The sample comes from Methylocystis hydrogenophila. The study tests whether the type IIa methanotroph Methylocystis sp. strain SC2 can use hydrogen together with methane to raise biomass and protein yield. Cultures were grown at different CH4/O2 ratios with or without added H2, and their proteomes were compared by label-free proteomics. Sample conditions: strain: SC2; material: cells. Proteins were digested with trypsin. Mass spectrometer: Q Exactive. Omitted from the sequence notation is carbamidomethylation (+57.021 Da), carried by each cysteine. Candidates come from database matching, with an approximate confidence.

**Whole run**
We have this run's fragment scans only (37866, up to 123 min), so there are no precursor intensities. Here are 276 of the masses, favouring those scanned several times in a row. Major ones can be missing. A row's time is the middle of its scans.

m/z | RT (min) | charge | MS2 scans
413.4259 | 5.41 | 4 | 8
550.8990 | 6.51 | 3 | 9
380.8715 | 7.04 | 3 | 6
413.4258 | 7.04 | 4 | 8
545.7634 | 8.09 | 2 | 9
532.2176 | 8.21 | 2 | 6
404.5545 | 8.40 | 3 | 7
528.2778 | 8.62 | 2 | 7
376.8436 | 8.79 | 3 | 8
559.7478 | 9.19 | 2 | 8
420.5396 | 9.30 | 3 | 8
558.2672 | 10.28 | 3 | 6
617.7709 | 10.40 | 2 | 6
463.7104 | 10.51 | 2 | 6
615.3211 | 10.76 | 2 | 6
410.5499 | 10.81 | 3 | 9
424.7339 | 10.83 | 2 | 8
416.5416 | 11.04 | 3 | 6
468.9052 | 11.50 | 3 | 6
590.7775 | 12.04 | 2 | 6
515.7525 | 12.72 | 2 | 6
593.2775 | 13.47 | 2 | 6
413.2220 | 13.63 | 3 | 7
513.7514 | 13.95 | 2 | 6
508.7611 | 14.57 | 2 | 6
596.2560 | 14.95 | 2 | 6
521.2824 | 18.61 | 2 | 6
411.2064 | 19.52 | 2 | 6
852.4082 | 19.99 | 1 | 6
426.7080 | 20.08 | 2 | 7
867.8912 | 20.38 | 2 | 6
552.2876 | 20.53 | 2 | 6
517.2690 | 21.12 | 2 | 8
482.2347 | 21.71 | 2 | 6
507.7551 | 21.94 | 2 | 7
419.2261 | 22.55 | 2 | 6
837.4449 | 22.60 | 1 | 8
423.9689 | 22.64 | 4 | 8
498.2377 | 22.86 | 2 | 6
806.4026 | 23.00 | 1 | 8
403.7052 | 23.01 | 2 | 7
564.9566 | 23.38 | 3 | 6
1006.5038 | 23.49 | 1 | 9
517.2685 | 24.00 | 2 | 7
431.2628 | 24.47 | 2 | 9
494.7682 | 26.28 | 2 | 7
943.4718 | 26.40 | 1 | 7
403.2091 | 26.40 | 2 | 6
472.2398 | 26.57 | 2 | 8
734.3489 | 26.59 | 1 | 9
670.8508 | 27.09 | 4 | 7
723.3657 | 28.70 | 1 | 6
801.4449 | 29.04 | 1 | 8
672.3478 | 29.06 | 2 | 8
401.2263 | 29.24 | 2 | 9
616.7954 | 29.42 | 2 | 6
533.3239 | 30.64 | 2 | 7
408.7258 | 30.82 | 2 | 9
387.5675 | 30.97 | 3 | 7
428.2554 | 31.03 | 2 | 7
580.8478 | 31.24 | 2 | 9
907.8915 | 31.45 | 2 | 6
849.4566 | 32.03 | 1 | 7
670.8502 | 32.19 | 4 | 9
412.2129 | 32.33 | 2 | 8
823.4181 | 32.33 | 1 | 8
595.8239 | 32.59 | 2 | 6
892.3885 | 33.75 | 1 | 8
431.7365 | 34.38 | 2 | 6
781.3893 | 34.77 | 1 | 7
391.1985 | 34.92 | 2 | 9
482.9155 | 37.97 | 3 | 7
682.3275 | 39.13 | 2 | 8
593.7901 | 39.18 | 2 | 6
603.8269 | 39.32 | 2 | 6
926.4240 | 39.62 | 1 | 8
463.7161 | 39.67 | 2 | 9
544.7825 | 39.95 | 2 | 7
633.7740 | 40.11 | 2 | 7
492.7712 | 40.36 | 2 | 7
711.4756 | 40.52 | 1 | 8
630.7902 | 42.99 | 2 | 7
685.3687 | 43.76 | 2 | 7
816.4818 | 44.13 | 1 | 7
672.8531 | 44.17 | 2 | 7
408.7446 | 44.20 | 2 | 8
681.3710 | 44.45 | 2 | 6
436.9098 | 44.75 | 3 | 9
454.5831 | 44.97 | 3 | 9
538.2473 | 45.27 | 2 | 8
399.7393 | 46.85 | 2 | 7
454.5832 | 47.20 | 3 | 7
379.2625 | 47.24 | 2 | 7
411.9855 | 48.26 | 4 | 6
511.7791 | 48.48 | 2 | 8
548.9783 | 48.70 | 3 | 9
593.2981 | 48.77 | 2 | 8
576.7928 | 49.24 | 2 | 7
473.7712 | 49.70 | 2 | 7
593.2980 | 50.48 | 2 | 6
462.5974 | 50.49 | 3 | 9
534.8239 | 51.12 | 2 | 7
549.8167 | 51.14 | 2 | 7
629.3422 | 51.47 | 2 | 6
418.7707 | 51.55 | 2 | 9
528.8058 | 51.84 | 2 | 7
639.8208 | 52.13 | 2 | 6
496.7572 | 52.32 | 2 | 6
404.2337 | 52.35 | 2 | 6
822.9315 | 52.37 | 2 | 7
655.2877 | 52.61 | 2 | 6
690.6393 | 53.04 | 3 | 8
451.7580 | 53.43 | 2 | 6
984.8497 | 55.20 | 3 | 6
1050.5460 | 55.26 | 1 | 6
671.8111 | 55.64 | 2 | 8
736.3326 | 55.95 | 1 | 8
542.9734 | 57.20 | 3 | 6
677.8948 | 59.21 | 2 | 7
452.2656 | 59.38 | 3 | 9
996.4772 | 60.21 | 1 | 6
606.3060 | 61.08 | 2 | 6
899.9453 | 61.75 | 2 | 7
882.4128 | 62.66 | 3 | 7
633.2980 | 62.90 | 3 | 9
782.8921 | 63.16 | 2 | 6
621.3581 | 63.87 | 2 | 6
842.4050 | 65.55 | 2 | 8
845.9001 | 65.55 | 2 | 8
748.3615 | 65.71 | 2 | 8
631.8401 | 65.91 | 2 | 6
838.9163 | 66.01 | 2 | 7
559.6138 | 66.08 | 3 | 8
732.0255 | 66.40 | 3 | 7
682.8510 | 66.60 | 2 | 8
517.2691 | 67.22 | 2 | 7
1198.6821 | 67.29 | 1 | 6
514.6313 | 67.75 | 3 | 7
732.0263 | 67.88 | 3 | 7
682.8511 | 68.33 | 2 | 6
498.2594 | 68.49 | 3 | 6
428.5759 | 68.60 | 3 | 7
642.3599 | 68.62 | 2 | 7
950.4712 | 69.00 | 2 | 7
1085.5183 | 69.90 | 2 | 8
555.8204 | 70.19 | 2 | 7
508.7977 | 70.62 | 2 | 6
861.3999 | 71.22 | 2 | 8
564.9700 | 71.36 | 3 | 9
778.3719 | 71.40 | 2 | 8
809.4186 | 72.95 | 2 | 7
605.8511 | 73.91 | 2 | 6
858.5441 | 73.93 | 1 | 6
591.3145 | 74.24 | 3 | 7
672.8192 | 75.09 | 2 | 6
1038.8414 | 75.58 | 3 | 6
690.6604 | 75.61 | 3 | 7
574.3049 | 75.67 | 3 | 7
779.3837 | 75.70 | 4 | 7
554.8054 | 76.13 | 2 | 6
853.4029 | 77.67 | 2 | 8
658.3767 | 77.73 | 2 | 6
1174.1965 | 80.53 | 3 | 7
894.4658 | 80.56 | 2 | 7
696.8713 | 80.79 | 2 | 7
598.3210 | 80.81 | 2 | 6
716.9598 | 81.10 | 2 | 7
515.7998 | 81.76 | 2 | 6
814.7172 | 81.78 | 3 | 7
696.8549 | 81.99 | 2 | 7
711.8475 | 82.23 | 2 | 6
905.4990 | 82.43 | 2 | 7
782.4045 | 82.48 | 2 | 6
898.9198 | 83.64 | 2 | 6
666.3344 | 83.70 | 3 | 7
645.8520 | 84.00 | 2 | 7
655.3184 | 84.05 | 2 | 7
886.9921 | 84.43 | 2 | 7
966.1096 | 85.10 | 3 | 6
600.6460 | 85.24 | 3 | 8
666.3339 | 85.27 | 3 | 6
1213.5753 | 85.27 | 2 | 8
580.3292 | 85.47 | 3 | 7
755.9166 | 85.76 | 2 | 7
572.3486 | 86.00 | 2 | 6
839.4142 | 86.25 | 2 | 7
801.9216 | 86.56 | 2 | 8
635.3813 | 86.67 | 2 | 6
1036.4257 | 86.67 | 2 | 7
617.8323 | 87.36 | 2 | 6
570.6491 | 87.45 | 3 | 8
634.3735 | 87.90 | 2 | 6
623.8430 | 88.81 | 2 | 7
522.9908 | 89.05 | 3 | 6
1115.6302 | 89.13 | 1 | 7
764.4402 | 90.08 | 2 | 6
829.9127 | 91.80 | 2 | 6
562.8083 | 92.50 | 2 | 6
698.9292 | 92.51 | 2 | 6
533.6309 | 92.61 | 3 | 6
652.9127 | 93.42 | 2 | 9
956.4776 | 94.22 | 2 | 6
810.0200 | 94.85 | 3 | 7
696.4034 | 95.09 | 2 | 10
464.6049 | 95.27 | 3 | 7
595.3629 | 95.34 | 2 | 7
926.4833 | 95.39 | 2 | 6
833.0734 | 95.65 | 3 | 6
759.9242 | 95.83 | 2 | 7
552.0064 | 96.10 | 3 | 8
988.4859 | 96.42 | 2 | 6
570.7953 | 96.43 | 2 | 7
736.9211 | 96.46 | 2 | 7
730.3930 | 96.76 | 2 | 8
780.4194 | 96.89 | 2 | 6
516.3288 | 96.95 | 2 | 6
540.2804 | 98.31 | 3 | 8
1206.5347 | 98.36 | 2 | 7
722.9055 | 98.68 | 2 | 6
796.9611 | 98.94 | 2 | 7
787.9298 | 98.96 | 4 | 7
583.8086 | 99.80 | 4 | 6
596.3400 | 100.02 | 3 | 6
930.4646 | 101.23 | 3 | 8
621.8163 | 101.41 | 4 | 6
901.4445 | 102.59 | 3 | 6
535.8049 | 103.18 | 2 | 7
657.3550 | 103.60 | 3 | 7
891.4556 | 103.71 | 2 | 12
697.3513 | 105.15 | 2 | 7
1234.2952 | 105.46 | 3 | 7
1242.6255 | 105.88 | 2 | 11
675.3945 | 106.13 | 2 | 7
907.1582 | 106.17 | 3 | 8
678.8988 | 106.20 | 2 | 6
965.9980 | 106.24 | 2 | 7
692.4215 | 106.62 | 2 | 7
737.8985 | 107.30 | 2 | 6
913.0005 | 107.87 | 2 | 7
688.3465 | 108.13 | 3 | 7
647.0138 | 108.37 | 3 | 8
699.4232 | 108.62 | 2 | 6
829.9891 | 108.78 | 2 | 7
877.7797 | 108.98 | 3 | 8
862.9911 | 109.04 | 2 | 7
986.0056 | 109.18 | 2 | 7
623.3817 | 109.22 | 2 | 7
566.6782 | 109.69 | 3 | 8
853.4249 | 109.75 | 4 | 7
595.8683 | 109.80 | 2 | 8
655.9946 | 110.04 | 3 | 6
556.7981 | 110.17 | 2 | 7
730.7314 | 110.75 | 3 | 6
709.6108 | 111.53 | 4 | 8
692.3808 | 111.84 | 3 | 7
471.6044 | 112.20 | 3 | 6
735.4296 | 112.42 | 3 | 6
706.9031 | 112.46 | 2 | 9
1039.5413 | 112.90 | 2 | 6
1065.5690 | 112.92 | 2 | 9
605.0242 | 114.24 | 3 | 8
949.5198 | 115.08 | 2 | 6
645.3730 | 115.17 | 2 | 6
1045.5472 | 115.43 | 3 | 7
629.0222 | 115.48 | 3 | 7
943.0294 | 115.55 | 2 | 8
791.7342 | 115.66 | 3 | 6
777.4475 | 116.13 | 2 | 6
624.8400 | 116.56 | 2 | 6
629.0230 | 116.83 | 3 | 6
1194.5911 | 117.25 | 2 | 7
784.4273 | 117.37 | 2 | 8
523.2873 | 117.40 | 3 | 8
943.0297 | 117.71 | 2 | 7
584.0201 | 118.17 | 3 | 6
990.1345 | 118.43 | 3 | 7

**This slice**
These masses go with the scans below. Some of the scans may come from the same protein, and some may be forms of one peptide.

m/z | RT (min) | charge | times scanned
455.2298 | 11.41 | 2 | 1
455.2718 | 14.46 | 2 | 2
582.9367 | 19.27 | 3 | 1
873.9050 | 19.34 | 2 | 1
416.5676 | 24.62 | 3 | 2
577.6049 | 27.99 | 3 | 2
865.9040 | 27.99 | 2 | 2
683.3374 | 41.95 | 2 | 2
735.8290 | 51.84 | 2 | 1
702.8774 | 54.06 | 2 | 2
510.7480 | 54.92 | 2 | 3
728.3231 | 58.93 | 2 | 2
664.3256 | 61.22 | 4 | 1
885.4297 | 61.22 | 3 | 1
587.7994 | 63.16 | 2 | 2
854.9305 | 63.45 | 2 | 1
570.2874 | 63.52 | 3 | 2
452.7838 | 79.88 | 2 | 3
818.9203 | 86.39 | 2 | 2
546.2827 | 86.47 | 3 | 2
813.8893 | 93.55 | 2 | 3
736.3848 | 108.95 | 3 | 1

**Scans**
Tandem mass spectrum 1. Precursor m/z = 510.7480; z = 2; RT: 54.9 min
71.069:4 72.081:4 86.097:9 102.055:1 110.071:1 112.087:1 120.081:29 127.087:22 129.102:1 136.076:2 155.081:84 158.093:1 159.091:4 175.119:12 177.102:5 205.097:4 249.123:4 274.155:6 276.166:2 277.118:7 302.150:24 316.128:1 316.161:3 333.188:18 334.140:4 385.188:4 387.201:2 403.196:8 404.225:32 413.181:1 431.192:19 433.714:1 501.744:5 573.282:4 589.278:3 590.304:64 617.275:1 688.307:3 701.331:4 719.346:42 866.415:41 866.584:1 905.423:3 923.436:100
Fragment ions:
- y1 +R, 175.119
- y2 +T, 276.166
- y3 +G, 333.188
- y4 +A, 404.225
- y5 +W, 590.304
- y6 +E, 719.346
- y7 +F, 866.415
- y7(2+), 433.714
- y8 +G, 923.436
- b2 +PG, 155.081
- b3 +F, 302.150
- b4 +E, 431.192
- b5 +W, 617.275
- b6 +A, 688.307
- y1-NH3, 158.093
- y3-NH3, 316.161
- y4-NH3, 387.201
- y5-NH3, 573.282
- y6-H2O, 701.331
- y8-H2O, 905.423
- b4-H2O, 413.181
- a2, 127.087
- a3, 274.155
- a4, 403.196
- a5, 589.278
- precursor-H2O(2+), 501.744
- internal GF-CO, 177.102
- internal GF, 205.097
- internal FE-CO, 249.123
- internal FE, 277.118
- internal EW, 316.128
- internal GFE, 334.140
- immonium E, 102.055
- immonium R-NH3, 112.087
- immonium F, 120.081
- immonium W, 159.091
Interpretation: PGFEWAGTR (99%)
Source protein: L,D-transpeptidase (F7D13_10805, A0ABX6EKA7, Methylocystis rosea)

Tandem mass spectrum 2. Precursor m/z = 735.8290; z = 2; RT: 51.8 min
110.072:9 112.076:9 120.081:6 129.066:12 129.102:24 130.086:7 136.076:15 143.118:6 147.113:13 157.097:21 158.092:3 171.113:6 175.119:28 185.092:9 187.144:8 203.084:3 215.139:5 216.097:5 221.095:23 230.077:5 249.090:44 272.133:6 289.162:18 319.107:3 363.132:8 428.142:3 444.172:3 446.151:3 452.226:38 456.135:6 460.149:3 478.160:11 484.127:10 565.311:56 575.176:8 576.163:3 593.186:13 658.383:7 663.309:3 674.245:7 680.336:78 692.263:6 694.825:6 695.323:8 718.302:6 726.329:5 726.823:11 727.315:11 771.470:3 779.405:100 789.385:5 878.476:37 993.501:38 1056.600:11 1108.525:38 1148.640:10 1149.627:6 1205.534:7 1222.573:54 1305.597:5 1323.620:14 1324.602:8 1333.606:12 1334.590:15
Fragment ions:
- y1 +R, 175.119
- y2 +N, 289.162
- y3 +Y, 452.226
- y4 +L, 565.311
- y5 +D, 680.336
- y6 +V, 779.405
- y7 +V, 878.476
- y8 +D, 993.501
- y9 +D, 1108.525
- y10 +N, 1222.573
- y11 +T, 1323.620
- b2 +M[+15.9949]T, 249.090
- b3 +N, 363.132
- b4 +D, 478.160
- b5 +D, 593.186
- b6 +V, 692.263
- y1-NH3, 158.092
- y2-NH3, 272.133
- y5-NH3, 663.309
- y10-NH3, 1205.534
- y11-H2O, 1305.597
- b2-CH4SO, 185.092
- b4-H2O, 460.149
- b5-H2O, 575.176
- b5-NH3, 576.163
- b6-H2O, 674.245
- a2, 221.095
- precursor-H2O(2+), 726.823
- precursor-NH3(2+), 727.315
- internal TN, 216.097
- internal ND, 230.077
- internal NDDV, 444.172
- internal TNDD, 446.151
- immonium Y, 136.076
Interpretation: M[+15.9949]TNDDVVDLYNR (99%)
Source protein: L,D-transpeptidase (F7D13_10805, A0ABX6EKA7, Methylocystis rosea)

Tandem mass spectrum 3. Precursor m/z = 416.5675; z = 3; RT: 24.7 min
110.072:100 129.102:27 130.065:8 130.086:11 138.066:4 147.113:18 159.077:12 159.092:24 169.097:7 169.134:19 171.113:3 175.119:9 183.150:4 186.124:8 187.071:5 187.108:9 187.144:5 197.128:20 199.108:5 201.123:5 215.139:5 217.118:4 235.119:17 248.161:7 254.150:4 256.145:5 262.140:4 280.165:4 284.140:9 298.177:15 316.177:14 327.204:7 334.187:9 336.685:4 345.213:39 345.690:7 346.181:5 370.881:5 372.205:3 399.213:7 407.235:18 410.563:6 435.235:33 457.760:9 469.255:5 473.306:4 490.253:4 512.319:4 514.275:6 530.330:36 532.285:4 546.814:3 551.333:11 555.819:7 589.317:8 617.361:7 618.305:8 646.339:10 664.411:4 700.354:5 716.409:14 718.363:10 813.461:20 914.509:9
Fragment ions:
- y1 +K, 147.113
- y2 +T, 248.161
- y3 +P, 345.213
- y4 +K, 473.306
- y5 +G, 530.330
- y6 +W, 716.409
- y7 +P, 813.461
- y7(2+), 407.235
- y8 +T, 914.509
- y8(2+), 457.760
- y10(2+) +PV, 555.819
- y10(3+), 370.881
- b2 +HP, 235.119
- b3 +V, 334.187
- b4 +T, 435.235
- b5 +P, 532.285
- b6 +W, 718.363
- y1-H2O, 129.102
- y1-NH3, 130.086
- y3-H2O, 327.204
- y5-H2O, 512.319
- y10-H2O(2+), 546.814
- b3-H2O, 316.177
- b5-H2O, 514.275
- b6-H2O, 700.354
- precursor-H2O(3+), 410.563
- internal PV-CO, 169.134
- internal TP-CO, 171.113
- internal GK, 186.124
- internal PV, 197.128
- internal TP, 199.108
- internal VT, 201.123
- internal PW-CO, 256.145
- internal PVT-H2O, 280.165
- internal PW, 284.140
- internal PVT, 298.177
- internal WGK, 372.205
- internal PWGK, 469.255
- immonium H, 110.072
- immonium W, 159.092
Interpretation: HPVTPWGKPTK (99%)
Source protein: Large ribosomal subunit protein uL2 (rplB, A0ABX6EJS1, Methylocystis rosea)

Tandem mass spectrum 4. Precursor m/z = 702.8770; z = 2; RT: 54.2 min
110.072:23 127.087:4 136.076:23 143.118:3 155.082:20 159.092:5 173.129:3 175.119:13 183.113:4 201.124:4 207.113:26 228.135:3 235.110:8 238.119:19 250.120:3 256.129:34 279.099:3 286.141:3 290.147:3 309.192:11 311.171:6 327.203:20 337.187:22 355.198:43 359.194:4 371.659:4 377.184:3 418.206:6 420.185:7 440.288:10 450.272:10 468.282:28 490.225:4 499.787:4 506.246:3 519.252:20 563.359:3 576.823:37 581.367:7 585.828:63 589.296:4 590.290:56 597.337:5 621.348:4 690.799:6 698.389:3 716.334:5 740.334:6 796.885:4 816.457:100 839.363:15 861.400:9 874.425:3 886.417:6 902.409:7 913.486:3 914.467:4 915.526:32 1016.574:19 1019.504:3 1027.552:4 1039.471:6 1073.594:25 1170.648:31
Fragment ions:
- y1 +R, 175.119
- y3 +NE, 418.206
- y4 +T, 519.252
- y5 +A, 590.290
- y7 +II, 816.457
- y8 +V, 915.526
- y9 +T, 1016.574
- y10 +G, 1073.594
- y11 +P, 1170.648
- y11(2+), 585.828
- y12(2+) +A, 621.348
- b2 +YA, 235.110
- b5 +PGT, 490.225
- b6 +V, 589.296
- y9-H2O(2+), 499.787
- y11-H2O(2+), 576.823
- a2, 207.113
- internal PG-CO, 127.087
- internal PG, 155.082
- internal TV-CO, 173.129
- internal TV-H2O, 183.113
- internal TV, 201.124
- internal PGT-H2O, 238.119
- internal PGT, 256.129
- internal PGTV, 355.198
- internal PGTVI, 468.282
- internal PGTVII, 581.367
- immonium Y, 136.076
Interpretation: YAPGTVIIATNER (99%)
Source protein: L,D-transpeptidase (F7D13_10805, A0ABX6EKA7, Methylocystis rosea)

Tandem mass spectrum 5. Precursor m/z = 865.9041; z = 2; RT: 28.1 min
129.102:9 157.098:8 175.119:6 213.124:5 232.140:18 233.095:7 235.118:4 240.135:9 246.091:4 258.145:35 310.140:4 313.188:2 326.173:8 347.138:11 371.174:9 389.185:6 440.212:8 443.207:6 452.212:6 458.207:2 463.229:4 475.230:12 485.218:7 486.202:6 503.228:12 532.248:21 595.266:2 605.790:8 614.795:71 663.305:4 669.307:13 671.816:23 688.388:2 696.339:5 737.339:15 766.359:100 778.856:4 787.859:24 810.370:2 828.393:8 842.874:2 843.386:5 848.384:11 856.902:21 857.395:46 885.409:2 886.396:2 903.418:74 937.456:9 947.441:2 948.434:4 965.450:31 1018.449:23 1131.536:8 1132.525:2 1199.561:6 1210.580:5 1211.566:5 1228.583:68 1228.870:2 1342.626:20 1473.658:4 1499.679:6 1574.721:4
Fragment ions:
- y1 +R, 175.119
- y2 +G, 232.140
- y5 +GGE, 475.230
- y6 +G, 532.248
- y7 +H, 669.307
- y8 +P, 766.359
- y9 +H, 903.418
- y9(2+), 452.212
- y10 +D, 1018.449
- y11 +I, 1131.536
- y12 +P, 1228.583
- y12(2+), 614.795
- y13 +N, 1342.626
- y13(2+), 671.816
- y14 +M, 1473.658
- y14(2+), 737.339
- y15 +T, 1574.721
- y15(2+), 787.859
- b2 +GV, 157.098
- b3 +T, 258.145
- b4 +M, 389.185
- b5 +N, 503.228
- b8 +PID, 828.393
- b9 +H, 965.450
- b11 +PH, 1199.561
- b15, 1499.679
- b16(2+) +G, 778.856
- y9-H2O, 885.409
- y9-NH3, 886.396
- y9-H2O(2+), 443.207
- y12-H2O, 1210.580
- y12-NH3, 1211.566
- y12-H2O(2+), 605.790
- y13-NH3(2+), 663.305
- b3-H2O, 240.135
- b4-H2O, 371.174
- b5-H2O, 485.218
- b5-NH3, 486.202
- b7-NH3, 696.339
- b9-H2O, 947.441
- b9-NH3, 948.434
- a2, 129.102
- a9, 937.456
- precursor-H2O(2+), 856.902
- precursor-NH3(2+), 857.395
- internal TM, 233.095
- internal HP, 235.118
- internal MN, 246.091
- internal PID, 326.173
- internal TMN, 347.138
- internal NPID, 440.212
- internal PIDH, 463.229
Interpretation: GVTMNPIDHPHGGGEGR (99%)
Source protein: Large ribosomal subunit protein uL2 (rplB, A0ABX6EJS1, Methylocystis rosea)

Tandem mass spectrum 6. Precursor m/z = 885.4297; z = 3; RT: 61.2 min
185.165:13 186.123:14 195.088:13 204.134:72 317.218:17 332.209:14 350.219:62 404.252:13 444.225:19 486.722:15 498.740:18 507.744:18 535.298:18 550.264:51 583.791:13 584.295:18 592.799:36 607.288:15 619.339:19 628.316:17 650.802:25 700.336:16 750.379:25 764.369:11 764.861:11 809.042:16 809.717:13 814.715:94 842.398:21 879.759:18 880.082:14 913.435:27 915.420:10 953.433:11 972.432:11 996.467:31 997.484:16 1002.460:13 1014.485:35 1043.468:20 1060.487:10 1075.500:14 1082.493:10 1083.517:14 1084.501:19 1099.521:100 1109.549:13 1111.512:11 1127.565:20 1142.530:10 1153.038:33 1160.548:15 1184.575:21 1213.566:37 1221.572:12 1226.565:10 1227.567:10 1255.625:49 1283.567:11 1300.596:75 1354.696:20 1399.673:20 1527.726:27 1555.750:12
Fragment ions:
- y2 +GK, 204.134
- y3 +I, 317.218
- y4 +S, 404.252
- y6 +NT, 619.339
- y7 +M, 750.379
- y8(2+) +H, 444.225
- y9 +D, 1002.460
- y10 +P, 1099.521
- y10(2+), 550.264
- y11 +N, 1213.566
- y11(2+), 607.288
- y12 +S, 1300.596
- y12(2+), 650.802
- y13 +V, 1399.673
- y13(2+), 700.336
- y15 +GA, 1527.726
- y15(2+), 764.369
- y22(2+), 1153.038
- y23(2+) +H, 1221.572
- y23(3+), 814.715
- b3 +LVH, 350.219
- b5 +GQ, 535.298
- b7 +CF, 842.398
- b8 +A, 913.435
- b9 +T, 1014.485
- b9(2+), 507.744
- b10 +I, 1127.565
- b11(2+) +G, 592.799
- b12 +A, 1255.625
- b12(2+), 628.316
- b13 +V, 1354.696
- b20(2+), 1075.500
- y2-H2O, 186.123
- y10-NH3, 1082.493
- y12-NH3, 1283.567
- b3-H2O, 332.209
- b9-H2O, 996.467
- b9-H2O(2+), 498.740
- b10-H2O, 1109.549
- b11-H2O(2+), 583.791
- a2, 185.165
- precursor-NH3(3+), 879.759
- internal HG, 195.088
- b11-H2O(2+)+i, 584.295
Interpretation: LVHGQCFATIGAVSNPDHMNTSIGK (50%); alternatively LVHGQCFATLGAVSNPDHMNTSIGK (50%)
Source protein: Large ribosomal subunit protein uL2 (rplB, A0ABX6EJS1, Methylocystis rosea)

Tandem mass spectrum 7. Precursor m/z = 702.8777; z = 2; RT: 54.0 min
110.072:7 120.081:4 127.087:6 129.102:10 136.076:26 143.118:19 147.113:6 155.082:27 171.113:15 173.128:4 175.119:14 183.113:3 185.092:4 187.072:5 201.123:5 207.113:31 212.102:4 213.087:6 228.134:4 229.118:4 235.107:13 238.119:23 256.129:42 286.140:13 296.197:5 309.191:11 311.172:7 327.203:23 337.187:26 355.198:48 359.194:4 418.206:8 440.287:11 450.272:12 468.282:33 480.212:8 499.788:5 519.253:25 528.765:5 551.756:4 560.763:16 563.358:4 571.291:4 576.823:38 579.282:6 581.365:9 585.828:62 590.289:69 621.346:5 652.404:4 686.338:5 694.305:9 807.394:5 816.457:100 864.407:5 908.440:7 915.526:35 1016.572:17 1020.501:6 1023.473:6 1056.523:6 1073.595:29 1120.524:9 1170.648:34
The same precursor as scan 4 and at about the same time. The peaks in common include that scan's y5, y7, y8, y9, y10, y11, y11(2+) and y12(2+).
Fragment ions:
- y1 +R, 175.119
- y3 +NE, 418.206
- y4 +T, 519.253
- y5 +A, 590.289
- y7 +II, 816.457
- y8 +V, 915.526
- y9 +T, 1016.572
- y10 +G, 1073.595
- y11 +P, 1170.648
- y11(2+), 585.828
- y12(2+) +A, 621.346
- b2 +YA, 235.107
- y9-H2O(2+), 499.788
- y11-H2O(2+), 576.823
- b6-H2O, 571.291
- a2, 207.113
- internal PG-CO, 127.087
- internal PG, 155.082
- internal TV-CO, 173.128
- internal TV-H2O, 183.113
- internal TV, 201.123
- internal PGT-H2O, 238.119
- internal PGT, 256.129
- internal PGTV, 355.198
- internal PGTVI, 468.282
- internal PGTVII, 581.365
- immonium Y, 136.076
Interpretation: YAPGTVIIATNER (99%)
Source protein: L,D-transpeptidase (F7D13_10805, A0ABX6EKA7, Methylocystis rosea)

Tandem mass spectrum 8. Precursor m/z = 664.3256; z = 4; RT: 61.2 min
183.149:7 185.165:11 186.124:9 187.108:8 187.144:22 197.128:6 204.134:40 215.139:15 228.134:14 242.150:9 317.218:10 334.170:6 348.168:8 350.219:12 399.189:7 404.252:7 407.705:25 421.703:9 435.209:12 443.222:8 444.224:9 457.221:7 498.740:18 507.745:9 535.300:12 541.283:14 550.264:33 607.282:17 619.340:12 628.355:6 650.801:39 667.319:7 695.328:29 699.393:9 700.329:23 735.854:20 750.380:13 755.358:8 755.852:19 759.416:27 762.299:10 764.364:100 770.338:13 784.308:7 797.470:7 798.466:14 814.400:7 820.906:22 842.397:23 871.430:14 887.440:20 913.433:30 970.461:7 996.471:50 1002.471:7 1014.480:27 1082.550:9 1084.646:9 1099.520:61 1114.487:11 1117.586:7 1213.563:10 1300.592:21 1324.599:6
Fragment ions:
- y2 +GK, 204.134
- y3 +I, 317.218
- y4 +S, 404.252
- y6 +NT, 619.340
- y7 +M, 750.380
- y8 +H, 887.440
- y8(2+), 444.224
- y9 +D, 1002.471
- y10 +P, 1099.520
- y10(2+), 550.264
- y11 +N, 1213.563
- y11(2+), 607.282
- y12 +S, 1300.592
- y12(2+), 650.801
- y13(2+) +V, 700.329
- y14(2+) +A, 735.854
- y15(2+) +G, 764.364
- y16(2+) +I, 820.906
- y17(2+) +T, 871.430
- b3 +LVH, 350.219
- b5 +GQ, 535.300
- b6 +C, 695.328
- b6(2+), 348.168
- b7 +F, 842.397
- b7(2+), 421.703
- b8 +A, 913.433
- b8(2+), 457.221
- b9 +T, 1014.480
- b9(2+), 507.745
- y2-H2O, 186.124
- y2-NH3, 187.108
- y15-H2O(2+), 755.358
- y15-NH3(2+), 755.852
- b9-H2O, 996.471
- b9-H2O(2+), 498.740
- a2, 185.165
- a7, 814.400
- internal TI-CO, 187.144
- internal TI-H2O, 197.128
- internal TI, 215.139
- internal GAV, 228.134
- internal IGA, 242.150
Interpretation: LVHGQCFATIGAVSNPDHMNTSIGK (50%); alternatively LVHGQCFATLGAVSNPDHMNTSIGK (50%)
Source protein: Large ribosomal subunit protein uL2 (rplB, A0ABX6EJS1, Methylocystis rosea)

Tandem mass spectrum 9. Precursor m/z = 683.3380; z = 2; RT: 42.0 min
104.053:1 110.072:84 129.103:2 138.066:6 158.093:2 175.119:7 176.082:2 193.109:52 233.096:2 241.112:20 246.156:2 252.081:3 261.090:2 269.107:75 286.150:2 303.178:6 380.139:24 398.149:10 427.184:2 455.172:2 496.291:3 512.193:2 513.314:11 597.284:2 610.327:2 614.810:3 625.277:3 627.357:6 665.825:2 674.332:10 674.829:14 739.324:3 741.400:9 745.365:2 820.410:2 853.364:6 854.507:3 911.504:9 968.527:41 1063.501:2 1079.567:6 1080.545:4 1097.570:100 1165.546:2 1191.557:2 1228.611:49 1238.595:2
Fragment ions:
- y1 +R, 175.119
- y2 +A, 246.156
- y3 +G, 303.178
- y5 +PL, 513.314
- y6 +N, 627.357
- y7 +N, 741.400
- y9 +GL, 911.504
- y10 +G, 968.527
- y11 +E, 1097.570
- y12 +M, 1228.611
- y12(2+), 614.810
- b2 +HM, 269.107
- b3 +E, 398.149
- b4 +G, 455.172
- b5 +G, 512.193
- b6 +L, 625.277
- b7 +N, 739.324
- b8 +N, 853.364
- b8(2+), 427.184
- b10 +PL, 1063.501
- b12 +GA, 1191.557
- y1-NH3, 158.093
- y3-NH3, 286.150
- y5-NH3, 496.291
- y6-NH3, 610.327
- y11-H2O, 1079.567
- y11-NH3, 1080.545
- b3-H2O, 380.139
- a2, 241.112
- a6, 597.284
- precursor-H2O(2+), 674.332
- precursor-NH3(2+), 674.829
- internal ME-CO, 233.096
- internal ME, 261.090
- immonium M, 104.053
- immonium H, 110.072
Interpretation: HMEGGLNNPLGAR (99%)
Source protein: a variant or close relative of L,D-transpeptidase (F7D13_10805, A0ABX6EKA7, Methylocystis rosea)

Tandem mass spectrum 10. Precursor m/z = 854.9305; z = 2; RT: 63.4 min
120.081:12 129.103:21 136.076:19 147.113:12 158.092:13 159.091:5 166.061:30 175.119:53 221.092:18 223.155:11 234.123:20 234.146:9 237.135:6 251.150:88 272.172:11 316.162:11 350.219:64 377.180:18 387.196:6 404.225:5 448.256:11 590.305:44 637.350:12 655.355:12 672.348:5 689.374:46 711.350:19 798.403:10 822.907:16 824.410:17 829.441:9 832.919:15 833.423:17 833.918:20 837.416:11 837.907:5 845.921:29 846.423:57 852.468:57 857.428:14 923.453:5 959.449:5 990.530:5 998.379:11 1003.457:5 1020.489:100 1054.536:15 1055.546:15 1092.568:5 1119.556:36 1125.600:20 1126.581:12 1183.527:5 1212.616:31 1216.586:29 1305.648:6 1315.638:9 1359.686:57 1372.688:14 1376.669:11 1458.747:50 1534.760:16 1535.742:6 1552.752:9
Against scan 1, the neutral mass is about 688.37 Da heavier. The peaks in common include that scan's y1, y4 and y5. Moved by the same mass: scan 1's b3 to 990.530 (b10 here), b4 to 1119.556 (b11 here), b5 to 1305.648 (b12 here), b6 to 1376.669 (b13 here).
Fragment ions:
- y1 +R, 175.119
- y4 +AGT, 404.225
- y5 +W, 590.305
- y9, 1020.489
- b2 +YG, 221.092
- b4 +VG, 377.180
- b7 +VGR, 689.374
- b10 +PGF, 990.530
- b11 +E, 1119.556
- b12 +W, 1305.648
- b13 +A, 1376.669
- b15 +GT, 1534.760
- y1-NH3, 158.092
- y3-NH3, 316.162
- y4-NH3, 387.196
- y9-NH3, 1003.457
- y11-NH3, 1216.586
- y12-NH3, 1315.638
- y13-NH3, 1372.688
- b7-NH3, 672.348
- precursor-H2O(2+), 845.921
- precursor-NH3(2+), 846.423
- immonium F, 120.081
- immonium Y, 136.076
- immonium W, 159.091
Interpretation: YGVGVGRPGFEWAGTR (99%)
Source protein: L,D-transpeptidase (F7D13_10805, A0ABX6EKA7, Methylocystis rosea)

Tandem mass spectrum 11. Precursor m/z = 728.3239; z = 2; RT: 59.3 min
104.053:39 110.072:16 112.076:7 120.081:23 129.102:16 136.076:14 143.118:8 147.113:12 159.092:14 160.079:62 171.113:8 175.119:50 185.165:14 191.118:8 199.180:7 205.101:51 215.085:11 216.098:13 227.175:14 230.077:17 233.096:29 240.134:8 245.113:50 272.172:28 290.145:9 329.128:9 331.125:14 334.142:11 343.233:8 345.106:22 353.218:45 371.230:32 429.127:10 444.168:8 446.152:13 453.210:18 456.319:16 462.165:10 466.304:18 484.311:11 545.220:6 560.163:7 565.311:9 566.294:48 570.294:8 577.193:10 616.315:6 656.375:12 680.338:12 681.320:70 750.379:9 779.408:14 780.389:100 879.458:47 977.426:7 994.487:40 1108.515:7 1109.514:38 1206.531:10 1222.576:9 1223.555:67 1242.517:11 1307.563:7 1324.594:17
Fragment ions:
- y1 +R, 175.119
- y2 +N[+0.9840], 290.145
- y3 +Y, 453.210
- y4 +L, 566.294
- y5 +D, 681.320
- y6 +V, 780.389
- y7 +V, 879.458
- y8 +D, 994.487
- y9 +D, 1109.514
- y10 +N, 1223.555
- y11 +T, 1324.594
- b2 +MT, 233.096
- b4 +ND, 462.165
- b5 +D, 577.193
- y10-NH3, 1206.531
- b2-H2O, 215.085
- b3-H2O, 329.128
- b5-NH3, 560.163
- a2, 205.101
- internal TN, 216.098
- internal ND, 230.077
- internal TND, 331.125
- internal NDD, 345.106
- internal TNDD, 446.152
- immonium M, 104.053
- immonium Y, 136.076
Interpretation: MTNDDVVDLYN[+0.9840]R (99%)
Source protein: L,D-transpeptidase (F7D13_10805, A0ABX6EKA7, Methylocystis rosea)

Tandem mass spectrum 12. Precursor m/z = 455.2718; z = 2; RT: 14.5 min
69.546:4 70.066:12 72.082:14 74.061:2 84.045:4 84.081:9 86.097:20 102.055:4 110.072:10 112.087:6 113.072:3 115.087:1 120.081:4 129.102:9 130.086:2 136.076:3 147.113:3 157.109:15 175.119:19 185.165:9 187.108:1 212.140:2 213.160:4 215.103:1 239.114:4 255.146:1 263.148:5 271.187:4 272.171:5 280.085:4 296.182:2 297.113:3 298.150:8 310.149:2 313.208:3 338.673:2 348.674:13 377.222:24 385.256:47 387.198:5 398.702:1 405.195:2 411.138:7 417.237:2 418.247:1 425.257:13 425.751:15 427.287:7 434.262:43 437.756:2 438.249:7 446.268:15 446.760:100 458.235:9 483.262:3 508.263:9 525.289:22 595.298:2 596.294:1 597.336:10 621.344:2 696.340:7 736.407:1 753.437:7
Fragment ions:
- y1 +R, 175.119
- y2 +P, 272.171
- y3 +L, 385.256
- y5 +PD, 597.336
- y6 +R, 753.437
- y6(2+), 377.222
- b2 +RR, 313.208
- b4 +PD, 525.289
- b4(2+), 263.148
- y1-H2O, 157.109
- y2-NH3, 255.146
- y6-NH3, 736.407
- b2-NH3, 296.182
- b4-NH3, 508.263
- b5-NH3, 621.344
- precursor-H2O(2+), 446.268
- precursor-NH3(2+), 446.760
- immonium P, 70.066
- immonium L/I, 86.097
- immonium R-NH3, 112.087
Interpretation: RRPDLPR (95%)
Source protein: L,D-transpeptidase (F7D13_10805, A0ABX6EKA7, Methylocystis rosea)
Apparently also in the isolation window: LVTHAPDR, charge 2, m/z 454.75; its peaks: b2 213.160, y3 387.198, y4 458.235, y5 595.298, y6 696.340

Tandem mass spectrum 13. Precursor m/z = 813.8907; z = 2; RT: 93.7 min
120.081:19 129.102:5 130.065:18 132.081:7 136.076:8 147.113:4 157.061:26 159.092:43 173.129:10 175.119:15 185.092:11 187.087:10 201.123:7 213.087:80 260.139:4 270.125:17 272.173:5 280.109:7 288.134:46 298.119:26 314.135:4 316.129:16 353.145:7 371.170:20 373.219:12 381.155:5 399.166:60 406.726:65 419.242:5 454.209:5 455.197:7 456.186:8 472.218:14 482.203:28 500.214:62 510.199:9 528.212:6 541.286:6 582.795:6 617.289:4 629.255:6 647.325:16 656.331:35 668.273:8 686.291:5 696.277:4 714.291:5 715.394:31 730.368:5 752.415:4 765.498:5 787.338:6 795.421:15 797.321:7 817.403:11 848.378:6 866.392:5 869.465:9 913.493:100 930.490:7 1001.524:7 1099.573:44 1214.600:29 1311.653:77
Fragment ions:
- y1 +R, 175.119
- y3 +ML, 419.242
- y6 +PAQ, 715.394
- y7(2+) +P, 406.726
- y8 +T, 913.493
- y9 +W, 1099.573
- y10 +D, 1214.600
- y11 +P, 1311.653
- y11(2+), 656.331
- b2 +EW, 316.129
- b4 +PD, 528.212
- b5 +W, 714.291
- y7-NH3, 795.421
- y9-H2O(2+), 541.286
- y11-H2O(2+), 647.325
- b2-H2O, 298.119
- b4-H2O, 510.199
- b5-H2O, 696.277
- b6-H2O, 797.321
- a2, 288.134
- a4, 500.214
- a5, 686.291
- internal PD-CO, 185.092
- internal PD, 213.087
- internal WPD, 399.166
- immonium W, 159.092
Interpretation: EWPDWTPPAQMLR (99%)
Source protein: L,D-transpeptidase (F7D13_10805, A0ABX6EKA7, Methylocystis rosea)

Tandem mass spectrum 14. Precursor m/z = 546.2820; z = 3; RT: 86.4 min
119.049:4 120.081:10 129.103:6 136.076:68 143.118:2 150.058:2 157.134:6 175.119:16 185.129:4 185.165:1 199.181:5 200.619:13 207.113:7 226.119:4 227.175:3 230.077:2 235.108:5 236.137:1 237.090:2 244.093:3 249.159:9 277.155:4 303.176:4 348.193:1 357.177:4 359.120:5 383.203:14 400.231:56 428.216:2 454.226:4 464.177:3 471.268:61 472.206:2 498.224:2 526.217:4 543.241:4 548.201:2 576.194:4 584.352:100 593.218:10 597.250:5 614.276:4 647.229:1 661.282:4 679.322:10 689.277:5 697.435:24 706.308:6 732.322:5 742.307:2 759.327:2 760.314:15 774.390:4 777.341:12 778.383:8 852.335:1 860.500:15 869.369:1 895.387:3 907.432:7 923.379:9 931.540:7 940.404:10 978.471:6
Fragment ions:
- y1 +R, 175.119
- y2 +Q, 303.176
- y3 +P, 400.231
- y3(2+), 200.619
- y4 +A, 471.268
- y4(2+), 236.137
- y5 +L, 584.352
- y6 +I, 697.435
- y7 +Y, 860.500
- y8 +A, 931.540
- b2 +YA, 235.108
- b4 +DN, 464.177
- b5 +E, 593.218
- b6 +L, 706.308
- b7 +A, 777.341
- b8 +Y, 940.404
- y3-NH3, 383.203
- b5-NH3, 576.194
- b6-NH3, 689.277
- b7-H2O, 759.327
- b7-NH3, 760.314
- b8-NH3, 923.379
- a2, 207.113
- internal LA-CO, 157.134
- internal LA, 185.129
- internal IL-CO, 199.181
- internal PQ, 226.119
- internal IL, 227.175
- internal DN, 230.077
- internal NE, 244.093
- internal YI-CO, 249.159
- internal YI, 277.155
- internal LAY, 348.193
- internal NEL, 357.177
- internal DNE, 359.120
- internal NELA, 428.216
- internal DNEL, 472.206
- immonium Y, 136.076
Interpretation: YADNELAYILAPQR (99%)
Source protein: Large ribosomal subunit protein uL2 (rplB, A0ABX6EJS1, Methylocystis rosea)

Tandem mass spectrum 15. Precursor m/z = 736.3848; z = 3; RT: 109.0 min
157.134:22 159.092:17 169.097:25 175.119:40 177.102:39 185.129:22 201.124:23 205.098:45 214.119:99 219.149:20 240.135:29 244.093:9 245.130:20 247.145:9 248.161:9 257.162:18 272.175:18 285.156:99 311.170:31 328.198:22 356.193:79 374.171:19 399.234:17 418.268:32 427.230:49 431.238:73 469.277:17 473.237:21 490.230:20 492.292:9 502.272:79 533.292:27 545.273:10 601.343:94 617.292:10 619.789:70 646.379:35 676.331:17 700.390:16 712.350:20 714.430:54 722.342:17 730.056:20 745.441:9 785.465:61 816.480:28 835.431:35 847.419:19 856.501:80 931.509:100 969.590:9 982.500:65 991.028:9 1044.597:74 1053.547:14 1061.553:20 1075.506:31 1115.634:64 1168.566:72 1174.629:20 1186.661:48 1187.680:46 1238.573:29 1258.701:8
Fragment ions: nothing assigned
Interpretation: unassigned
Some peaks fit a peptide that may have been co-isolated: AAAAAAIDAVIDGITK, charge 2, m/z 735.91; its peaks: b3 214.119, y2 248.161, b4 285.156, b5 356.193, y4 418.268, b6 427.230, y5 533.292, y6 646.379, y7 745.441, y8 816.480, y9 931.509, y10 1044.597, y11 1115.634, y12 1186.661

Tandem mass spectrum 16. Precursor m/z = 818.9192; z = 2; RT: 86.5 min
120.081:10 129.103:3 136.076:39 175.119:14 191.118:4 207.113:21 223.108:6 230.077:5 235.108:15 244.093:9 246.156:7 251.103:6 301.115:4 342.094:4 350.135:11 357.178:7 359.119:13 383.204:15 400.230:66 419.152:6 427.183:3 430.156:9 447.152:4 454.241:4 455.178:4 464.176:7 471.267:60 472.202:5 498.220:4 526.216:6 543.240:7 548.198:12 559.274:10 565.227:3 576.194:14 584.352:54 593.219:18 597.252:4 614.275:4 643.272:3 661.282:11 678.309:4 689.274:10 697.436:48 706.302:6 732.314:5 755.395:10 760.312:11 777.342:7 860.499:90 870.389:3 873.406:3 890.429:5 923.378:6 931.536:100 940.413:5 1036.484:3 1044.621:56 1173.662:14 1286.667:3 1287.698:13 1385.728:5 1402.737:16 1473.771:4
Same neutral mass as scan 14, at another charge and at about the same time. The peaks in common include that scan's b8, y1, y3, y4, y5, y6, y7 and y8.
Fragment ions:
- y1 +R, 175.119
- y3 +PQ, 400.230
- y4 +A, 471.267
- y5 +L, 584.352
- y6 +I, 697.436
- y7 +Y, 860.499
- y8 +A, 931.536
- y9 +L, 1044.621
- y10 +E, 1173.662
- y11 +N, 1287.698
- y12 +D, 1402.737
- y13 +A, 1473.771
- b2 +YA, 235.108
- b3 +D, 350.135
- b4 +N, 464.176
- b5 +E, 593.219
- b6 +L, 706.302
- b7 +A, 777.342
- b8 +Y, 940.413
- y3-NH3, 383.204
- y4-NH3, 454.241
- b4-NH3, 447.152
- b5-NH3, 576.194
- b6-NH3, 689.274
- b7-NH3, 760.312
- b8-NH3, 923.378
- a2, 207.113
- a5, 565.227
- a6, 678.309
- internal DN, 230.077
- internal NE, 244.093
- internal ADN, 301.115
- internal NEL, 357.178
- internal DNE, 359.119
- internal ADNE, 430.156
- internal DNEL, 472.202
- immonium Y, 136.076
Interpretation: YADNELAYILAPQR (99%)
Source protein: Large ribosomal subunit protein uL2 (rplB, A0ABX6EJS1, Methylocystis rosea)

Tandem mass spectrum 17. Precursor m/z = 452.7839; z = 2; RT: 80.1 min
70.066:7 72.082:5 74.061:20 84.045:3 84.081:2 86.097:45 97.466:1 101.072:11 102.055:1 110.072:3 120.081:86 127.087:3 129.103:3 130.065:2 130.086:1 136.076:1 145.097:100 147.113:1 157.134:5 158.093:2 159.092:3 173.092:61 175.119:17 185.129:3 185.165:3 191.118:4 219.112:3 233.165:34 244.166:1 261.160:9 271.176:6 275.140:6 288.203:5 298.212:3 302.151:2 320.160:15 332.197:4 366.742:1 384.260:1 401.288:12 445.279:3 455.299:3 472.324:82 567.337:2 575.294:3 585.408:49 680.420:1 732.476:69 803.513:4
Fragment ions:
- y1 +R, 175.119
- y2 +I, 288.203
- y3 +L, 401.288
- y4 +A, 472.324
- y5 +I, 585.408
- y6 +F, 732.476
- y6(2+), 366.742
- y7 +A, 803.513
- b2 +TA, 173.092
- b3 +F, 320.160
- y1-NH3, 158.093
- y2-NH3, 271.176
- y3-NH3, 384.260
- y4-NH3, 455.299
- b3-H2O, 302.151
- a1, 74.061
- a2, 145.097
- internal IA-CO, 157.134
- internal IA, 185.129
- internal AF-CO, 191.118
- internal AF, 219.112
- internal FI-CO, 233.165
- internal FI, 261.160
- internal IAL, 298.212
- internal AFI, 332.197
- internal FIAL, 445.279
- immonium L/I, 86.097
- immonium F, 120.081
Interpretation: TAFIALIR (99%)
Source protein: Large ribosomal subunit protein uL2 (rplB, A0ABX6EJS1, Methylocystis rosea)

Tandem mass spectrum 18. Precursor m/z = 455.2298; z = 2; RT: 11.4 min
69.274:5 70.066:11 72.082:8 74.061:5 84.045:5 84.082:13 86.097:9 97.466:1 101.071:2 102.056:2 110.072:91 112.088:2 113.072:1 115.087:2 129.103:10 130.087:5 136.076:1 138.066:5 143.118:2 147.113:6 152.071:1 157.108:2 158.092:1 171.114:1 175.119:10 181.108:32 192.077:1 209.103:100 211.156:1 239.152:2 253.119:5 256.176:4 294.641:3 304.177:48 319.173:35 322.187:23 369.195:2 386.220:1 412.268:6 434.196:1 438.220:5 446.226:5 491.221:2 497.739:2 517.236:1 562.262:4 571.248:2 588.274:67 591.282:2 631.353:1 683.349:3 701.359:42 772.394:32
Fragment ions:
- y1 +R, 175.119
- y3 +GS, 319.173
- y4 +D, 434.196
- y5 +G, 491.221
- y6 +P, 588.274
- y6(2+), 294.641
- y7 +L, 701.359
- y8 +A, 772.394
- b2 +HA, 209.103
- b3 +L, 322.187
- y1-H2O, 157.108
- y1-NH3, 158.092
- y6-NH3, 571.248
- y7-H2O, 683.349
- b3-H2O, 304.177
- a2, 181.108
- precursor-H2O(2+), 446.226
- immonium P, 70.066
- immonium L/I, 86.097
- immonium H, 110.072
- immonium R-NH3, 112.088
Interpretation: HALPGDGSR (99%)
Source protein: dITP/XTP pyrophosphatase (LMG27198_11120, A0A9W6LR06, Methylocystis echinoides)

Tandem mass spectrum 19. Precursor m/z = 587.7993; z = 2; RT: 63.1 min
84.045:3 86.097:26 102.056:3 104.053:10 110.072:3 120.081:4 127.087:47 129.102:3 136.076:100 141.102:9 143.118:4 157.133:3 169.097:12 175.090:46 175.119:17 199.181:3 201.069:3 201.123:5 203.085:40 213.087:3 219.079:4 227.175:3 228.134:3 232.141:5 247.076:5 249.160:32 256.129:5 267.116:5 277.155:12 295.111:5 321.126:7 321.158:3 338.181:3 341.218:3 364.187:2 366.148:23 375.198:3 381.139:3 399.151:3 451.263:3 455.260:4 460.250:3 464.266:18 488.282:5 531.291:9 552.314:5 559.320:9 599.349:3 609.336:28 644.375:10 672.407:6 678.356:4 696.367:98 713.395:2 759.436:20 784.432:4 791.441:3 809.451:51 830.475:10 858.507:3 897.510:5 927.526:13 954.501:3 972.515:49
Fragment ions:
- y1 +R, 175.119
- y2 +Y, 338.181
- y3 +L, 451.263
- y4 +T, 552.314
- y5 +G, 609.336
- y6 +S, 696.367
- y7 +L, 809.451
- y8 +Y, 972.515
- b2 +AM, 203.085
- b3 +Y, 366.148
- y2-NH3, 321.158
- y6-H2O, 678.356
- y7-H2O, 791.441
- y8-H2O, 954.501
- a2, 175.090
- internal LS, 201.123
- internal YL-CO, 249.160
- internal MY-CO, 267.116
- internal YL, 277.155
- internal MY, 295.111
- internal YLS, 364.187
- immonium L/I, 86.097
- immonium M, 104.053
- immonium Y, 136.076
Interpretation: AMYLSGTLYR (99%)
Source protein: L,D-transpeptidase (F7D13_10805, A0ABX6EKA7, Methylocystis rosea)

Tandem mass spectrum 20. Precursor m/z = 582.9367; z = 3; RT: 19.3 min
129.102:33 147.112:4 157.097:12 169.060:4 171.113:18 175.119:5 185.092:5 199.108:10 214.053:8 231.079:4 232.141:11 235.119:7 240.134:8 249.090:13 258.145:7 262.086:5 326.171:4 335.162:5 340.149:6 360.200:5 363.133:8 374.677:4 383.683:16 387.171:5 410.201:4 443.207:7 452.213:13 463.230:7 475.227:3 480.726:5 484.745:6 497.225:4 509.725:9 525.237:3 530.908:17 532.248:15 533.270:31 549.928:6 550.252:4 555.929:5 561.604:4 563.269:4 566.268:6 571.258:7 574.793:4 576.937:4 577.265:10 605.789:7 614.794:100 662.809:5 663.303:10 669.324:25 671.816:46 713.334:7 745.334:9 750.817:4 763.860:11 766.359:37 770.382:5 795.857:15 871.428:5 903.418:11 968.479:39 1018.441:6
Compared with scan 5, the neutral mass is about 15.99 Da heavier. Shared peaks include that scan's y5, y6, y8, y9, y9(2+), y10, y12(2+) and y13(2+). Shifted by that mass, divided by the ion's charge: scan 5's y14(2+) to 745.334, y15(2+) to 795.857.
Fragment ions:
- y1 +R, 175.119
- y2 +G, 232.141
- y5 +GGE, 475.227
- y6 +G, 532.248
- y8 +PH, 766.359
- y8(2+), 383.683
- y9 +H, 903.418
- y9(2+), 452.213
- y10 +D, 1018.441
- y10(2+), 509.725
- y11(2+) +I, 566.268
- y12(2+) +P, 614.794
- y13(2+) +N, 671.816
- y14(2+) +M[+15.9949], 745.334
- y14(3+), 497.225
- y15(2+) +T, 795.857
- y15(3+), 530.908
- b2 +GV, 157.097
- b3 +T, 258.145
- y8-H2O(2+), 374.677
- y9-H2O(2+), 443.207
- y12-H2O(2+), 605.789
- y13-H2O(2+), 662.809
- y13-NH3(2+), 663.303
- y14-CH4SO(2+), 713.334
- y15-CH4SO(2+), 763.860
- b3-H2O, 240.134
- b4-H2O, 387.171
- a2, 129.102
- precursor-CH4SO(3+), 561.604
- precursor-H2O(3+), 576.937
- precursor-NH3(3+), 577.265
- internal TM[+15.9949]-H2O, 231.079
- internal HP, 235.119
- internal TM[+15.9949], 249.090
- internal M[+15.9949]N, 262.086
- internal PID, 326.171
- internal TM[+15.9949]N, 363.133
- internal PIDH, 463.230
Interpretation: GVTM[+15.9949]NPIDHPHGGGEGR (99%)
Source protein: Large ribosomal subunit protein uL2 (rplB, A0ABX6EJS1, Methylocystis rosea)

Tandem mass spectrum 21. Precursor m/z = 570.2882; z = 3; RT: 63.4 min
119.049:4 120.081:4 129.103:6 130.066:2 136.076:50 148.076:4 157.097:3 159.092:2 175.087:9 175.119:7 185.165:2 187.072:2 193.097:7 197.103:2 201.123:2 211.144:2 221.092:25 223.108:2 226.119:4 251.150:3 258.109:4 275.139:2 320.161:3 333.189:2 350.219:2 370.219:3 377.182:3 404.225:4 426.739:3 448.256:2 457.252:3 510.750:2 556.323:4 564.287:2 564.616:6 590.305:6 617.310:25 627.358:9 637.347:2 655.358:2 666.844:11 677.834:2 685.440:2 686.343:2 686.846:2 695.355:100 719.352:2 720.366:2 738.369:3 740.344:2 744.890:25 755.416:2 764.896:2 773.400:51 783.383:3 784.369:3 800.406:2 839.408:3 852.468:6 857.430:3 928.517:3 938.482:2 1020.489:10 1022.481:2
Same neutral mass as scan 10, at another charge and at about the same time. The peaks in common include that scan's b2, b4, y1, y4, y5 and y9.
Fragment ions:
- y1 +R, 175.119
- y3 +GT, 333.189
- y4 +A, 404.225
- y5 +W, 590.305
- y6 +E, 719.352
- y9 +PGF, 1020.489
- y9(2+), 510.750
- y11(2+) +GR, 617.310
- y12(2+) +V, 666.844
- y13(2+) +G, 695.355
- y14(2+) +V, 744.890
- y15(2+) +G, 773.400
- b2 +YG, 221.092
- b3 +V, 320.161
- b4 +G, 377.182
- y13-NH3(2+), 686.846
- a2, 193.097
- precursor-H2O(3+), 564.287
- precursor-NH3(3+), 564.616
- internal GV-CO, 129.103
- internal GV, 157.097
- internal GVGR, 370.219
- immonium F, 120.081
- immonium Y, 136.076
- immonium W, 159.092
Interpretation: YGVGVGRPGFEWAGTR (99%)
Source protein: L,D-transpeptidase (F7D13_10805, A0ABX6EKA7, Methylocystis rosea)

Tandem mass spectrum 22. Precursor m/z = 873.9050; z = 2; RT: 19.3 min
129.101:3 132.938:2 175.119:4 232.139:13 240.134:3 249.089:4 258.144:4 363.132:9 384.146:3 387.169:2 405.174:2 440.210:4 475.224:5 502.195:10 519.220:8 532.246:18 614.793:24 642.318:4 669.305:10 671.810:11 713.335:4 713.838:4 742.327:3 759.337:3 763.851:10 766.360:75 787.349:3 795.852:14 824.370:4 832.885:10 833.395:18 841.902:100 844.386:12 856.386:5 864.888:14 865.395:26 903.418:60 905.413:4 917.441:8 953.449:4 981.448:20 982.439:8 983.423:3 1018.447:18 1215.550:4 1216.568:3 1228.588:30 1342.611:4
Same neutral mass as scan 20, in a different charge state and at about the same time. The peaks in common include scan 20's y5, y6, y8, y9, y10, y12(2+), y13(2+) and y15(2+).
Fragment ions:
- y1 +R, 175.119
- y2 +G, 232.139
- y5 +GGE, 475.224
- y6 +G, 532.246
- y7 +H, 669.305
- y8 +P, 766.360
- y9 +H, 903.418
- y10 +D, 1018.447
- y12 +PI, 1228.588
- y12(2+), 614.793
- y13 +N, 1342.611
- y13(2+), 671.810
- y15(2+) +TM[+15.9949], 795.852
- b3 +GVT, 258.144
- b4 +M[+15.9949], 405.174
- b5 +N, 519.220
- b8 +PID, 844.386
- b9 +H, 981.448
- b11 +PH, 1215.550
- y15-CH4SO(2+), 763.851
- y15-NH3(2+), 787.349
- b3-H2O, 240.134
- b4-H2O, 387.169
- b5-NH3, 502.195
- b9-CH4SO, 917.441
- a2, 129.101
- a9, 953.449
- precursor-CH4SO(2+), 841.902
- precursor-H2O(2+), 864.888
- precursor-NH3(2+), 865.395
- internal TM[+15.9949], 249.089
- internal TM[+15.9949]N, 363.132
- internal NPID, 440.210
Interpretation: GVTM[+15.9949]NPIDHPHGGGEGR (99%)
Source protein: Large ribosomal subunit protein uL2 (rplB, A0ABX6EJS1, Methylocystis rosea)

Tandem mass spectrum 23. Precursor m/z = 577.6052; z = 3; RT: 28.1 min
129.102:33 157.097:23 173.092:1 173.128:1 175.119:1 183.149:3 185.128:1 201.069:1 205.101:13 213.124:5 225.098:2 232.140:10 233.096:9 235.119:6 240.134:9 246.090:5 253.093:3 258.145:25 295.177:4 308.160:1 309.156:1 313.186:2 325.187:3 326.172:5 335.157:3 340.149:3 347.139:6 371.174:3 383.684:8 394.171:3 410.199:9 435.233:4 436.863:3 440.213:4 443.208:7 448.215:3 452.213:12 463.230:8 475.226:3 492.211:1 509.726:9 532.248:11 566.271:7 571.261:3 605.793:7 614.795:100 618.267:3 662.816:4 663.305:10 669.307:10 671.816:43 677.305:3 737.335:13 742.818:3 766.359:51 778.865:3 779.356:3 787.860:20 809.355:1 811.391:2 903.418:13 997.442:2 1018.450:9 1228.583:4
Same neutral mass as scan 5, at another charge and at about the same time. The peaks in common include that scan's y9, y9(2+), y10, y12, y12(2+), y13(2+), y14(2+) and y15(2+).
Fragment ions:
- y1 +R, 175.119
- y2 +G, 232.140
- y5 +GGE, 475.226
- y6 +G, 532.248
- y7 +H, 669.307
- y7(2+), 335.157
- y8 +P, 766.359
- y8(2+), 383.684
- y9 +H, 903.418
- y9(2+), 452.213
- y10 +D, 1018.450
- y10(2+), 509.726
- y11(2+) +I, 566.271
- y12 +P, 1228.583
- y12(2+), 614.795
- y13(2+) +N, 671.816
- y14(2+) +M, 737.335
- y15(2+) +T, 787.860
- b2 +GV, 157.097
- b3 +T, 258.145
- y9-H2O(2+), 443.208
- y12-H2O(2+), 605.793
- y13-H2O(2+), 662.816
- y13-NH3(2+), 663.305
- b3-H2O, 240.134
- b4-H2O, 371.174
- b14-NH3(2+), 677.305
- a2, 129.102
- internal TM-CO, 205.101
- internal DH-CO, 225.098
- internal TM, 233.096
- internal HP, 235.119
- internal MN, 246.090
- internal DH, 253.093
- internal NPI, 325.187
- internal PID, 326.172
- internal TMN, 347.139
- internal NPID, 440.213
- internal PIDH, 463.230
Interpretation: GVTMNPIDHPHGGGEGR (99%)
Source protein: Large ribosomal subunit protein uL2 (rplB, A0ABX6EJS1, Methylocystis rosea)

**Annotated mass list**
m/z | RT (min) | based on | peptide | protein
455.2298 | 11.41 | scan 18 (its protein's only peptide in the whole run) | HALPGDGSR | dITP/XTP pyrophosphatase (A0A9W6LR06) (rests on one peptide)
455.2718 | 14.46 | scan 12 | RRPDLPR | L,D-transpeptidase (A0ABX6EKA7)
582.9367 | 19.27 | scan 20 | GVTM[+15.9949]NPIDHPHGGGEGR | rplB
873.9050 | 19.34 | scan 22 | GVTM[+15.9949]NPIDHPHGGGEGR | rplB
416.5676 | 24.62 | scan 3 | HPVTPWGKPTK | rplB
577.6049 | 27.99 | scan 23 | GVTMNPIDHPHGGGEGR | rplB
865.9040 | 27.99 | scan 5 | GVTMNPIDHPHGGGEGR | rplB
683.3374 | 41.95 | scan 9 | HMEGGLNNPLGAR | a variant or close relative of L,D-transpeptidase (A0ABX6EKA7)
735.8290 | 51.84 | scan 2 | M[+15.9949]TNDDVVDLYNR | L,D-transpeptidase (A0ABX6EKA7)
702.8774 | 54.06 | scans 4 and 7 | YAPGTVIIATNER | L,D-transpeptidase (A0ABX6EKA7)
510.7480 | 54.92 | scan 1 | PGFEWAGTR | L,D-transpeptidase (A0ABX6EKA7)
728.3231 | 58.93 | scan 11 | MTNDDVVDLYN[+0.9840]R | L,D-transpeptidase (A0ABX6EKA7)
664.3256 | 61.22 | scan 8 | LVHGQCFATIGAVSNPDHMNTSIGK (I or L uncertain) | rplB
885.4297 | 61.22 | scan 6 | LVHGQCFATIGAVSNPDHMNTSIGK (I or L uncertain) | rplB
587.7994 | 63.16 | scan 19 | AMYLSGTLYR | L,D-transpeptidase (A0ABX6EKA7)
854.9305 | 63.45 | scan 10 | YGVGVGRPGFEWAGTR | L,D-transpeptidase (A0ABX6EKA7)
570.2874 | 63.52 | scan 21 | YGVGVGRPGFEWAGTR | L,D-transpeptidase (A0ABX6EKA7)
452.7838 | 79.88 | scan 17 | TAFIALIR | rplB
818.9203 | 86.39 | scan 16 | YADNELAYILAPQR | rplB
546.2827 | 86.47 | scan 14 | YADNELAYILAPQR | rplB
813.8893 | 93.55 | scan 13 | EWPDWTPPAQMLR | L,D-transpeptidase (A0ABX6EKA7)
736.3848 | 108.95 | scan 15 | unknown | -

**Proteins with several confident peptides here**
- Scans 1, 2, 4, 7, 9, 10, 11, 12, 13, 19 and 21: 8 peptides of L,D-transpeptidase (F7D13_10805, A0ABX6EKA7, Methylocystis rosea) or of its close relatives.
- Scans 3, 5, 6, 8, 14, 16, 17, 20, 22 and 23: 5 peptides of Large ribosomal subunit protein uL2 (rplB, A0ABX6EJS1, Methylocystis rosea). These scans cover residues 88-109, 183-207, 222-238 and 244-254 of its 279 residues.